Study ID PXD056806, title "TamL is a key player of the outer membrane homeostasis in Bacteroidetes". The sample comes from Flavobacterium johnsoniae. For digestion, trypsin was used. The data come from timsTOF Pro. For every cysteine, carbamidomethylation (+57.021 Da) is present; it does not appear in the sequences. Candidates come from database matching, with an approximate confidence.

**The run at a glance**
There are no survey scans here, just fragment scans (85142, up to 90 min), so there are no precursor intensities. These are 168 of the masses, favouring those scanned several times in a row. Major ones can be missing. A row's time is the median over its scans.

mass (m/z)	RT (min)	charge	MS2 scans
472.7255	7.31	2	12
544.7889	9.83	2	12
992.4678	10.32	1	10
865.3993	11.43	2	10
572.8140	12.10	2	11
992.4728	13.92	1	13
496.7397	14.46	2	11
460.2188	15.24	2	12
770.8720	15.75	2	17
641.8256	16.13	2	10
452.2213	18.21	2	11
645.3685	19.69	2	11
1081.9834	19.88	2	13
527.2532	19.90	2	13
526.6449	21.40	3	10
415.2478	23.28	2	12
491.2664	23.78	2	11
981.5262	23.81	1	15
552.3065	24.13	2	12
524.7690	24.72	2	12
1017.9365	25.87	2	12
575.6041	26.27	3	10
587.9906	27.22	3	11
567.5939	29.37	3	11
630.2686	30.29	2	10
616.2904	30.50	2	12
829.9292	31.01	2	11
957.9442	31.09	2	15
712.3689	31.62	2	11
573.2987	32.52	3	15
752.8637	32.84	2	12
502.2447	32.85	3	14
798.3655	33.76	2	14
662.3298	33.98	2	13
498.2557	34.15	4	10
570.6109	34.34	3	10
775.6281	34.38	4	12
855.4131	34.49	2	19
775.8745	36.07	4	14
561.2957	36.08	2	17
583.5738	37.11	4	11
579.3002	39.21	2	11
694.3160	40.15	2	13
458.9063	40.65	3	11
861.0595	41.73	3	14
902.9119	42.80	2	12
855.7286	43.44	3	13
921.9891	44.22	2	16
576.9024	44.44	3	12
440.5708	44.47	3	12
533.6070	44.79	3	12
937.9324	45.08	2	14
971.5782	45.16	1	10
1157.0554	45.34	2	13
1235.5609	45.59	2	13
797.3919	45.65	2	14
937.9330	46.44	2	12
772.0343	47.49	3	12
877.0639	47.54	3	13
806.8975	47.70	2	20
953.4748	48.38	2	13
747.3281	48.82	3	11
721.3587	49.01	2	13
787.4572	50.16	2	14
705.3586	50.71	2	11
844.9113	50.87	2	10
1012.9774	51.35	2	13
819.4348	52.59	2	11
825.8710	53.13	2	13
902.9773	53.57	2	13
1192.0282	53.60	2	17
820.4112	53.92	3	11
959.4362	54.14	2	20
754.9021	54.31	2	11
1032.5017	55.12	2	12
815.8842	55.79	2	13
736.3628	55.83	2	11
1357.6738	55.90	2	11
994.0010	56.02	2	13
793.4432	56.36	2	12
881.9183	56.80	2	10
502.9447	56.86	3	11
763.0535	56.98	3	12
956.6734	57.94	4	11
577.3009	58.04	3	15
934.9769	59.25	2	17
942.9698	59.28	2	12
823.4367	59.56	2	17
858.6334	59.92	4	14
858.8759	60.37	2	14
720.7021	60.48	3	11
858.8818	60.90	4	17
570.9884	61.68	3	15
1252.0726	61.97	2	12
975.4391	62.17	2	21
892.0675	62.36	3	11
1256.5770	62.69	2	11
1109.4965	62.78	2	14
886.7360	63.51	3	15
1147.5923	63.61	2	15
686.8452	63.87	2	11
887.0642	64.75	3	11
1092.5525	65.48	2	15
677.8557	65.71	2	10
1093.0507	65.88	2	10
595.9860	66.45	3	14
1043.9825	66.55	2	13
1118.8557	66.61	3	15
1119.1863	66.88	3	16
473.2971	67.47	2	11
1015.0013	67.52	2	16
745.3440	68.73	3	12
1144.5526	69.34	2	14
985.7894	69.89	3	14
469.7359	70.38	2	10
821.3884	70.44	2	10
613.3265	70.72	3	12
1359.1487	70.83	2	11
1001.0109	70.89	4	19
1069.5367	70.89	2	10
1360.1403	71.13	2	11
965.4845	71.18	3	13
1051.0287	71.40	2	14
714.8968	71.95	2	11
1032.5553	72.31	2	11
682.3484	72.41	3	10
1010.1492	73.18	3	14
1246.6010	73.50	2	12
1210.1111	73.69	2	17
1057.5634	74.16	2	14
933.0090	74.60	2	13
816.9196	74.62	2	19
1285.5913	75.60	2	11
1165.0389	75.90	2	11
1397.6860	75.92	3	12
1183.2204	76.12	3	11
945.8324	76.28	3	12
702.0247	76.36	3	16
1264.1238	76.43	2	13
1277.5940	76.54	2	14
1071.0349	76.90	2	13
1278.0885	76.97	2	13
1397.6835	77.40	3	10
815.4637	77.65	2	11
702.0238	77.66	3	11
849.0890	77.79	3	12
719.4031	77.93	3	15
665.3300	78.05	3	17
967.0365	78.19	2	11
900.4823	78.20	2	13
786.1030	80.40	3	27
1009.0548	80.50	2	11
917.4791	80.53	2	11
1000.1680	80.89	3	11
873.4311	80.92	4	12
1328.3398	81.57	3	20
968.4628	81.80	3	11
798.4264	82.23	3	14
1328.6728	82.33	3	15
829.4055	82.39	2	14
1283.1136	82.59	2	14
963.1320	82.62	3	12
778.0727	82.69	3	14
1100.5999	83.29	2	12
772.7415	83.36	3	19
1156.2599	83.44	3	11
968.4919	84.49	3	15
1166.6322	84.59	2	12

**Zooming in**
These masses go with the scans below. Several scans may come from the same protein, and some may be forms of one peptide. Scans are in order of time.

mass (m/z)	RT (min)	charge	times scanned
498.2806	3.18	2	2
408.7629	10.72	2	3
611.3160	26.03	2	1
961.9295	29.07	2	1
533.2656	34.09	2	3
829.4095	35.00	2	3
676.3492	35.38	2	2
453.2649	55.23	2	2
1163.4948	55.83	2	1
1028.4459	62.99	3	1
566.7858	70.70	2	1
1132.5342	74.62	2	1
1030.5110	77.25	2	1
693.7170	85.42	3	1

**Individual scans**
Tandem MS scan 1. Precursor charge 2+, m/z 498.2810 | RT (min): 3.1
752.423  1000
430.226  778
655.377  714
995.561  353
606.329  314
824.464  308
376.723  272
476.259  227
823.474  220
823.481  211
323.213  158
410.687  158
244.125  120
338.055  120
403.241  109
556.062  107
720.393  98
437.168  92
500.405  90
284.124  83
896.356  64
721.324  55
Candidate peptides:
- TAAPPKPGEK: very high, 99%
What each peak is: b3 at 244.13, internal PGE at 284.12, y7^2 at 376.72, y4 at 430.23, y6 at 655.38, b8 at 720.39, y7 at 752.42, y8 at 823.47

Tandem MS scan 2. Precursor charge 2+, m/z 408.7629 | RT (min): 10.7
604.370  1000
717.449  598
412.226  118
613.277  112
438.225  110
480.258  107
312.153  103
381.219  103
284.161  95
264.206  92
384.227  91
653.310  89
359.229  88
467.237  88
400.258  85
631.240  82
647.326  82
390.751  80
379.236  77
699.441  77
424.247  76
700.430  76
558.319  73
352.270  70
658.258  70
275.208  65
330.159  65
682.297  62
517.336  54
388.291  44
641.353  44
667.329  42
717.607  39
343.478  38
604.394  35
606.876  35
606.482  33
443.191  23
Candidate peptides:
- VLSEIKK: low, 60%
- VISEIKK: very low, 25%
- VLSELKK: very low, 10%
These differ only by I and L, which have the same mass.
What each peak is for the leading candidate: y2 at 275.21, y6^2 at 359.23, y3 at 388.29, parent-NH3^2 at 400.26, y4 at 517.34, y5 at 604.37, y6-H2O at 699.44, y6-NH3 at 700.43, y6 at 717.45

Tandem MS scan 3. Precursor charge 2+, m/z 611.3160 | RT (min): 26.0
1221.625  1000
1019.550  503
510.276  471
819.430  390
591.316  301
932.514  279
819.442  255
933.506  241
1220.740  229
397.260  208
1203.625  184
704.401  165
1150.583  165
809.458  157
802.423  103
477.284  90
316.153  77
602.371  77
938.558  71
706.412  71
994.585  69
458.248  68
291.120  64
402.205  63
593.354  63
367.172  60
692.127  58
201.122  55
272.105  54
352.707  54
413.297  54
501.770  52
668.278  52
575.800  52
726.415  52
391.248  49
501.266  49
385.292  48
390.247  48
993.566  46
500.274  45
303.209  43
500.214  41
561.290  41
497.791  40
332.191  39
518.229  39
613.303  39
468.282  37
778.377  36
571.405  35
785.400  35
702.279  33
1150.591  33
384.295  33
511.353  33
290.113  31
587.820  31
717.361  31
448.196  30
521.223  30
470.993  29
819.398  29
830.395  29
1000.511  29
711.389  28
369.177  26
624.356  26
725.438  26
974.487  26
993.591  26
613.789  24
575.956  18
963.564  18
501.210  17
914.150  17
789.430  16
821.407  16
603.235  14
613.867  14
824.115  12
Candidate peptides:
- AMSIDINSSKR: very high, 99%
What each peak is: b3-H2O at 272.11, b3 at 290.11, y2 at 303.21, internal SID at 316.15, y6^2 at 352.71, y3 at 390.25, y8-NH3^2 at 458.25, y4 at 477.28, b5-H2O at 500.21, y9-H2O^2 at 501.27, y9-NH3^2 at 501.77, y9^2 at 510.28, b5 at 518.23, y10^2 at 575.80, y5 at 591.32, b6-H2O at 613.30, y6 at 704.40, y7 at 819.43, y8 at 932.51, y9 at 1019.55, y10 at 1150.59, parent at 1221.63

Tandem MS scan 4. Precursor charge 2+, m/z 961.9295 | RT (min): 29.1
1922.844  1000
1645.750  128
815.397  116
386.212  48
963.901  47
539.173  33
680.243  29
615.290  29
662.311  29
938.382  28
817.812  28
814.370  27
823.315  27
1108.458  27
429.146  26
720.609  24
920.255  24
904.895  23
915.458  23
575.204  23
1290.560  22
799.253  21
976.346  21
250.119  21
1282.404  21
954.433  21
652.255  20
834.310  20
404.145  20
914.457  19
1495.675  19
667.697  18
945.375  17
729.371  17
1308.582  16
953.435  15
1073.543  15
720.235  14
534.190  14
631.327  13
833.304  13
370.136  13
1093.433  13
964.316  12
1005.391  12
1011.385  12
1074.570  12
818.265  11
Candidate peptides:
- NYN(+0.98)GTEGNSAVSINDPNR: moderate, 75%
What each peak is: a2 at 250.12, y3 at 386.21, b5-NH3 at 534.19, y5 at 615.29, a6 at 652.26, b6 at 680.24, b7-NH3 at 720.24, y16-H2O^2 at 814.37, y7 at 815.40, b8-H2O at 833.30, y17^2 at 904.90, y8 at 914.46, b11 at 1108.46, b13-H2O at 1290.56, b13 at 1308.58, y16 at 1645.75, parent at 1922.84

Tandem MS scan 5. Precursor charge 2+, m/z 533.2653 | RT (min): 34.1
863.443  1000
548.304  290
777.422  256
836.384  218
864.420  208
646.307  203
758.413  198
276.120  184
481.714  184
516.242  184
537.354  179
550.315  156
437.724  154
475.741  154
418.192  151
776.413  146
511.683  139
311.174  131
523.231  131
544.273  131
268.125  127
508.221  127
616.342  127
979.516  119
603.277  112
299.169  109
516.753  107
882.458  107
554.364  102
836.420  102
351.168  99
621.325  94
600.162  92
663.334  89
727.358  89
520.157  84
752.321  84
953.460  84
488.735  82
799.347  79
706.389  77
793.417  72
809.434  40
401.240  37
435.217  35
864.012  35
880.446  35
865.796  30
Against scan 3, the neutral mass is about 156.10 Da lighter. Moved by the same mass: scan 3's y5 to 435.22 (y4 here), y6 to 548.30 (y5 here), y7 to 663.33 (y6 here), y8 to 776.41 (y7 here), y9 to 863.44 (y8 here).
Candidate peptides:
- AMSIDINSSK: very high, 99%
What each peak is: y4-NH3 at 418.19, y4 at 435.22, y9-H2O^2 at 488.74, y5 at 548.30, y6-NH3 at 646.31, y6 at 663.33, y7-H2O at 758.41, y7 at 776.41, y8 at 863.44

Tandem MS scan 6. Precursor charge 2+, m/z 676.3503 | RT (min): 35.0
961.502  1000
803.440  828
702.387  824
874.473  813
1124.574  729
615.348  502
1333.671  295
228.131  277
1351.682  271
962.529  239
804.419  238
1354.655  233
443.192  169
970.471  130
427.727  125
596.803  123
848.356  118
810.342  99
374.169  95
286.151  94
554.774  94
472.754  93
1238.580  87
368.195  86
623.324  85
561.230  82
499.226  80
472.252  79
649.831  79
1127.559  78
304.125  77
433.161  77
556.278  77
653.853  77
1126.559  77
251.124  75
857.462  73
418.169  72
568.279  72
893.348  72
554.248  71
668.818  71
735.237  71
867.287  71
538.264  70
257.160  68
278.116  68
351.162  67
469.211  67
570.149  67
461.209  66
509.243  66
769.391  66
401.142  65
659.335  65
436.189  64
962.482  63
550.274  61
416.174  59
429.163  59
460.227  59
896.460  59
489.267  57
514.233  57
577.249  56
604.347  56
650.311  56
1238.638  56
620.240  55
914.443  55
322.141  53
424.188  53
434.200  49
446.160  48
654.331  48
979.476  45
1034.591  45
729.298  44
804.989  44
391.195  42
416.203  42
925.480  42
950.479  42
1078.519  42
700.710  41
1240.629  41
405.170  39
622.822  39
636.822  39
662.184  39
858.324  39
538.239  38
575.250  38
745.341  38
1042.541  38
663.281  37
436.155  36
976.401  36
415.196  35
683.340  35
Candidate peptides:
- LNYSATSNNIVR: very high, 99%
What each peak is: b2 at 228.13, y2-NH3 at 257.16, internal YSA-H2O at 304.13, internal YSA at 322.14, b3-NH3 at 374.17, b3 at 391.20, b4-H2O at 460.23, b4-NH3 at 461.21, y9-H2O^2 at 472.25, y9-H2O^2 iso1 at 472.75, y5 at 615.35, b6 at 650.31, y6 at 702.39, y7 at 803.44, y8-NH3 at 857.46, y8 at 874.47, y9 at 961.50, b10 at 1078.52, y10 at 1124.57

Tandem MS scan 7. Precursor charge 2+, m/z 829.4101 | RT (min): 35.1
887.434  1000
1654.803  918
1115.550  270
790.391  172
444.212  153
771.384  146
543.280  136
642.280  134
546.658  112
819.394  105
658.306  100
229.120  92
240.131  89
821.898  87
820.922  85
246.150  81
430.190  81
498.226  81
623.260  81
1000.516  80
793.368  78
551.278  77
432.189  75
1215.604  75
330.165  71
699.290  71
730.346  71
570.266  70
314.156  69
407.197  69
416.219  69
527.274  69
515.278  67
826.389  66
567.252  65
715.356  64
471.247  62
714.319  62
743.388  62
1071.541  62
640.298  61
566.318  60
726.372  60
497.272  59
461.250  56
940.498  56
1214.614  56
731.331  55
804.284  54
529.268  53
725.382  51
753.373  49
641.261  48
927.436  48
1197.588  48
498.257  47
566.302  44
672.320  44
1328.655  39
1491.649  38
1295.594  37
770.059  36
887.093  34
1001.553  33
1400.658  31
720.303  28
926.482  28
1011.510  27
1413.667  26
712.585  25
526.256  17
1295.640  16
Candidate peptides:
- EVTNVDLPNGGTTNAR: very high, 99%
What each peak is: b2 at 229.12, b3 at 330.17, b4 at 444.21, y4 at 461.25, b5-NH3 at 526.26, b5 at 543.28, b6-H2O at 640.30, b6 at 658.31, y14^2 at 715.36, b7-H2O at 753.37, b7 at 771.38, y8 at 790.39, y9 at 887.43, y10 at 1000.52, y11 at 1115.55, b12 at 1197.59, y12 at 1214.61, y13 at 1328.66

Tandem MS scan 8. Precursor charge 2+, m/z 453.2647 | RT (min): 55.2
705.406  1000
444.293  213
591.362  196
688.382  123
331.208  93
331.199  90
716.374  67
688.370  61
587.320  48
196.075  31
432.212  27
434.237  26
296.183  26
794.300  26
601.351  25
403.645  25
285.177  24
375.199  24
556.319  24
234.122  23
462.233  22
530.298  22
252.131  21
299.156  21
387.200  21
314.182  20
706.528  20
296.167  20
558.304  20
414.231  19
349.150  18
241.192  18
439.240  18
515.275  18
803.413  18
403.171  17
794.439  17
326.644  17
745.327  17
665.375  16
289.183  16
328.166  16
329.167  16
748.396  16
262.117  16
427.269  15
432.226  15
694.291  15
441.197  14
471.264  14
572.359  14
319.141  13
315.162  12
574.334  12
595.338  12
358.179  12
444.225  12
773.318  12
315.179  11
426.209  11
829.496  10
Candidate peptides:
- SINFIGVR: very high, 99%
What each peak is: internal NF-CO at 234.12, internal NF at 262.12, y5^2 at 296.18, y3-NH3 at 314.18, b3 at 315.16, y3 at 331.21, internal INF at 375.20, y4-NH3 at 427.27, internal NFIG at 432.23, a4 at 434.24, b4-H2O at 444.23, y4 at 444.29, b4 at 462.23, y5-NH3 at 574.33, y5 at 591.36, y6-NH3 at 688.38, y6 at 705.41

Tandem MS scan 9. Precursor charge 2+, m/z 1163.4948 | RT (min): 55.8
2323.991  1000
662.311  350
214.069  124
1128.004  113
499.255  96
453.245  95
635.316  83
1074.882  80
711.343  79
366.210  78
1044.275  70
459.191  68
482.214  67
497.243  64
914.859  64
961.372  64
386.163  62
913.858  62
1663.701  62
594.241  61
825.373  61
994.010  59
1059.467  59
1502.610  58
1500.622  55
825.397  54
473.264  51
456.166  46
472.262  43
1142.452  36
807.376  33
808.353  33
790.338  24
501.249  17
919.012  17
Candidate peptides:
- DVNGIYYPDNDPDLEGGDGDGK via the M+1 peak: low, 60%
What each peak is: b4 at 386.16, internal GIYY at 497.24, b5 at 499.26, b6 at 662.31, b7-H2O at 807.38, b7-NH3 at 808.35, b7 at 825.37, y17^2 at 913.86, y11 at 1059.47, y15 at 1500.62, y16 at 1663.70

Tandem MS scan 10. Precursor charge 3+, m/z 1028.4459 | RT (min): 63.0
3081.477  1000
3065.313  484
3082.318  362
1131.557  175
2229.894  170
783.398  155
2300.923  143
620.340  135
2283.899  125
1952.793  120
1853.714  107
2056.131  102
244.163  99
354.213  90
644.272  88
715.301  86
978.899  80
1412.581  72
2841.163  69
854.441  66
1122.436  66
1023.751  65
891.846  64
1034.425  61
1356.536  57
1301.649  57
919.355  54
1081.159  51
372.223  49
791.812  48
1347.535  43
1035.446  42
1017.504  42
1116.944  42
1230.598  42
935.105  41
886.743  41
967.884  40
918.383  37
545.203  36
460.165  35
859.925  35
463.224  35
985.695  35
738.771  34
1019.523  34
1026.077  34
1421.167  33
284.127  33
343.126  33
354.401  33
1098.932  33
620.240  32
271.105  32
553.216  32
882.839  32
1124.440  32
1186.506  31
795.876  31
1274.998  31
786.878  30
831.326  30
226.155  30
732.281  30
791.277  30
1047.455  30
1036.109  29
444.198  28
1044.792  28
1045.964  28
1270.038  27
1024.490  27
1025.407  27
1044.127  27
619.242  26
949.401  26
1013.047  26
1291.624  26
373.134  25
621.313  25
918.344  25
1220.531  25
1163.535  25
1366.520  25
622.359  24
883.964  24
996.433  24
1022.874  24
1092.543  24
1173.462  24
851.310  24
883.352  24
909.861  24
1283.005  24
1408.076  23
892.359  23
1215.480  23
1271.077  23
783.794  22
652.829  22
Candidate peptides:
- HDYEVADYEDEQSNSAVNYAYTFQPK: very high, 99%
What each peak is: y2-H2O at 226.16, y2 at 244.16, y3-H2O at 354.21, y3 at 372.22, internal DEQ at 373.13, internal DEQS at 460.17, b4 at 545.20, b10^2 at 619.24, y5 at 620.34, b5 at 644.27, b6 at 715.30, b12-H2O^2 at 738.77, y6 at 783.40, y14-NH3^2 at 786.88, y7 at 854.44, b15-H2O^2 at 882.84, b15^2 at 891.85, b16-H2O^2 at 918.34, b17-H2O^2 at 967.88, y8 at 1017.50, b18-NH3^2 at 1025.41, y18^2 at 1045.96, b9 at 1122.44, y9 at 1131.56, y21^2 at 1220.53, y10 at 1230.60, b22^2 at 1283.01, y11 at 1301.65, b23-H2O^2 at 1347.54, b23^2 at 1356.54, b11 at 1366.52, b16 at 1853.71, b17 at 1952.79, b19 at 2229.89, b20-NH3 at 2283.90, b20 at 2300.92

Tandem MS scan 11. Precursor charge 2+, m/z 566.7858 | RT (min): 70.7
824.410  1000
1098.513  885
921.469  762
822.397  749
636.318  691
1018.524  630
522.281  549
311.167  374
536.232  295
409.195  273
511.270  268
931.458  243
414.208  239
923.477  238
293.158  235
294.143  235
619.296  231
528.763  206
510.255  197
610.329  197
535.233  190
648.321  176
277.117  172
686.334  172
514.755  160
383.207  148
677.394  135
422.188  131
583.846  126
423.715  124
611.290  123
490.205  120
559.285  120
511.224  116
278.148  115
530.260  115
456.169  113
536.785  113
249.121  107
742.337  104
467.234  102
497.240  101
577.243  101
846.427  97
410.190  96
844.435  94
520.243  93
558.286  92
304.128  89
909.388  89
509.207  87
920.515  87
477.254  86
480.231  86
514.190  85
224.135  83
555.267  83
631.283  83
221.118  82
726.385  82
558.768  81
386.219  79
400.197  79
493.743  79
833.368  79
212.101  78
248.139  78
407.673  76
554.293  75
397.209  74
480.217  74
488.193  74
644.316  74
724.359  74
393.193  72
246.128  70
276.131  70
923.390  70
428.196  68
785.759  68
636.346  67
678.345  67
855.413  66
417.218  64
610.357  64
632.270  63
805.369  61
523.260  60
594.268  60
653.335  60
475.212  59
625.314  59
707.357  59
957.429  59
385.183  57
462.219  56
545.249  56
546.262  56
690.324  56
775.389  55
Candidate peptides:
- NPVWNLMMK: very high, 99%
What each peak is: b2 at 212.10, b3-H2O at 293.16, b3-NH3 at 294.14, b3 at 311.17, internal PVW at 383.21, internal VWN at 400.20, y3 at 409.20, b4-NH3 at 480.23, y4 at 522.28, internal WNLM at 545.25, b5-NH3 at 594.27, internal PVWNL at 610.33, b5 at 611.29, y5-NH3 at 619.30, y5 at 636.32, b6-NH3 at 707.36, y6-NH3 at 805.37, y6 at 822.40, b7 at 855.41, y7 at 921.47, y8 at 1018.52

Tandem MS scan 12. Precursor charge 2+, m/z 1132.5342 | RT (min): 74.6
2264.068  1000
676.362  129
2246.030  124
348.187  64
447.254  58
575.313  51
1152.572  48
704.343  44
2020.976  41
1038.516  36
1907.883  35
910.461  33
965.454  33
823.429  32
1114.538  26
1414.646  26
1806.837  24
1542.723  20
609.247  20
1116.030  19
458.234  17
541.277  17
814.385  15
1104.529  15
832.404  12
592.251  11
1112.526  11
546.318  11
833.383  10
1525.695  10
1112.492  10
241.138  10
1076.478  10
Candidate peptides:
- GWLTTYQDFNQSFTQVSNK: very high, 99%
What each peak is: y3 at 348.19, y4 at 447.25, b4 at 458.23, b5-H2O at 541.28, y5 at 575.31, y6 at 676.36, b6-H2O at 704.34, y7 at 823.43, b7-H2O at 832.40, b7-NH3 at 833.38, y8 at 910.46, b8 at 965.45, y9 at 1038.52, b9 at 1112.49, y10 at 1152.57, y12 at 1414.65, y13-NH3 at 1525.70, y13 at 1542.72, y15 at 1806.84, y16 at 1907.88, y17 at 2020.98, parent at 2264.07

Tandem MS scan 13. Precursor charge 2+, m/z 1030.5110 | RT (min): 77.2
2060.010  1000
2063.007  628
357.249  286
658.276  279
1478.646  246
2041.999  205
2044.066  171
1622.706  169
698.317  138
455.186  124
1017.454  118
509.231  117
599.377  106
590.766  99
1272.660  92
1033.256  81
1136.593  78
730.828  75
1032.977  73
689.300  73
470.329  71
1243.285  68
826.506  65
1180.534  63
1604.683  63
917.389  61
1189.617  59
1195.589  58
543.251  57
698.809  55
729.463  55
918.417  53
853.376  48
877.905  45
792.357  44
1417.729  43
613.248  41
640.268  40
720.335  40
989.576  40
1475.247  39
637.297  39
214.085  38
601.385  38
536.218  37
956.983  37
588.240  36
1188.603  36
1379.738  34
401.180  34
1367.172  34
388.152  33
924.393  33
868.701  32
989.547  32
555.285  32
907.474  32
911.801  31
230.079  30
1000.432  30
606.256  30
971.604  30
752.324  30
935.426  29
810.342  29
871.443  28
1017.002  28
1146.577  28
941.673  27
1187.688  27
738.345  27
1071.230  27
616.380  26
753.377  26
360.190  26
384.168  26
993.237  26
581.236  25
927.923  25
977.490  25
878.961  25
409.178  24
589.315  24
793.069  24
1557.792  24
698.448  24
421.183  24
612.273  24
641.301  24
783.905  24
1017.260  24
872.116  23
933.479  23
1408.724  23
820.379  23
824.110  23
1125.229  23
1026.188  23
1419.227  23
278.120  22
Candidate peptides:
- FGNDFTQNFYQVEIPLK: high, 90%
What each peak is: y3 at 357.25, y4 at 470.33, b5 at 581.24, y5 at 599.38, y6 at 698.45, b7 at 810.34, y7 at 826.51, y14^2 at 871.44, b8 at 924.39, y16^2 at 956.98, y8 at 989.58, parent at 2060.01

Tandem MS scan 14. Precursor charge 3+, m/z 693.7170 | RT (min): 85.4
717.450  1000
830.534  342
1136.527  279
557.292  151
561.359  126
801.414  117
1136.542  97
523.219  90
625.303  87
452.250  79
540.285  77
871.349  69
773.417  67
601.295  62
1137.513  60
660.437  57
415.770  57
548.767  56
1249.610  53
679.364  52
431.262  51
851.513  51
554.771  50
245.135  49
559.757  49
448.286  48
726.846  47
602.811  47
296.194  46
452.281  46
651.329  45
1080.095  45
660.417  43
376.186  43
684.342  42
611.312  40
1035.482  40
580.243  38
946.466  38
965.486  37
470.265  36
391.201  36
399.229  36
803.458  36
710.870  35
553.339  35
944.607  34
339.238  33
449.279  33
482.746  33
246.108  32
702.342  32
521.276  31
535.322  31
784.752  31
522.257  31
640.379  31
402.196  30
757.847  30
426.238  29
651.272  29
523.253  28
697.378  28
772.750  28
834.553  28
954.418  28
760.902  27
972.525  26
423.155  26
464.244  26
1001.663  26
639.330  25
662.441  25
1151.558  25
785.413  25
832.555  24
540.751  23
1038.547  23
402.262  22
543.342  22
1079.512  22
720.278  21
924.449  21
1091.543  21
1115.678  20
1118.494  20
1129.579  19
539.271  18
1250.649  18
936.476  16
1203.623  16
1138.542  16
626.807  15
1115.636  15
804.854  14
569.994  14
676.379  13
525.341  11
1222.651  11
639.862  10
Candidate peptides:
- PVVSSSPFYDGLIGVLTSIK: very high, 99%
What each peak is: b3 at 296.19, y8^2 at 415.77, b5-H2O at 452.25, b5 at 470.27, internal PFYD at 523.22, y5-H2O at 543.34, b6 at 557.29, y5 at 561.36, internal PFYDG at 580.24, y12^2 at 639.86, y6 at 660.44, y7 at 717.45, a8 at 773.42, b8 at 801.41, y8 at 830.53, b9-H2O at 946.47, b10 at 1079.51, y11 at 1115.68, b11 at 1136.53, b12 at 1249.61

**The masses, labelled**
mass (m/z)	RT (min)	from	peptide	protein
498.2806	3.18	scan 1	TAAPPKPGEK	Protein involved in gliding motility SprA (A0A1M5G5I4)
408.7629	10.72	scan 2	VLSEIKK (I or L uncertain)	Protein involved in gliding motility SprA (A0A1M5G5I4)
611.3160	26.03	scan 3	AMSIDINSSKR	Protein involved in gliding motility SprA (A0A1M5G5I4)
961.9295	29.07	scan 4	NYN(+0.98)GTEGNSAVSINDPNR (uncertain)	Protein involved in gliding motility SprA (A0A1M5G5I4), if the peptide is right
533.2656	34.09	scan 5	AMSIDINSSK	Protein involved in gliding motility SprA (A0A1M5G5I4)
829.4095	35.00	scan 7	EVTNVDLPNGGTTNAR	Protein involved in gliding motility SprA (A0A1M5G5I4)
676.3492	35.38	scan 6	LNYSATSNNIVR	Protein involved in gliding motility SprA (A0A1M5G5I4)
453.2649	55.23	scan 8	SINFIGVR	Protein involved in gliding motility SprA (A0A1M5G5I4)
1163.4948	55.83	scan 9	DVNGIYYPDNDPDLEGGDGDGK via the M+1 peak (uncertain)	Protein involved in gliding motility SprA (A0A1M5G5I4), if the peptide is right
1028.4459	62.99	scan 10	HDYEVADYEDEQSNSAVNYAYTFQPK	Protein involved in gliding motility SprA (A0A1M5G5I4)
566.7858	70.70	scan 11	NPVWNLMMK	Protein involved in gliding motility SprA (A0A1M5G5I4)
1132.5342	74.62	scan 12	GWLTTYQDFNQSFTQVSNK	Protein involved in gliding motility SprA (A0A1M5G5I4)
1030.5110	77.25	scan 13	FGNDFTQNFYQVEIPLK	Protein involved in gliding motility SprA (A0A1M5G5I4)
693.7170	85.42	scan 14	PVVSSSPFYDGLIGVLTSIK	Protein involved in gliding motility SprA (A0A1M5G5I4)

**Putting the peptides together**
- Scans 1, 2, 3, 5, 6, 7, 8, 10, 11, 12, 13 and 14: 12 peptides of Protein involved in gliding motility SprA (SAMN05444388_101261, A0A1M5G5I4). These scans cover residues 517-525, 1197-1212, 1385-1401, 1437-1447, 1636-1643, 1672-1697, 1780-1791, 1911-1920, 1927-1946, 1995-2013 and 2265-2271 of its 2403 residues. Scans 4 and 9 may belong here too.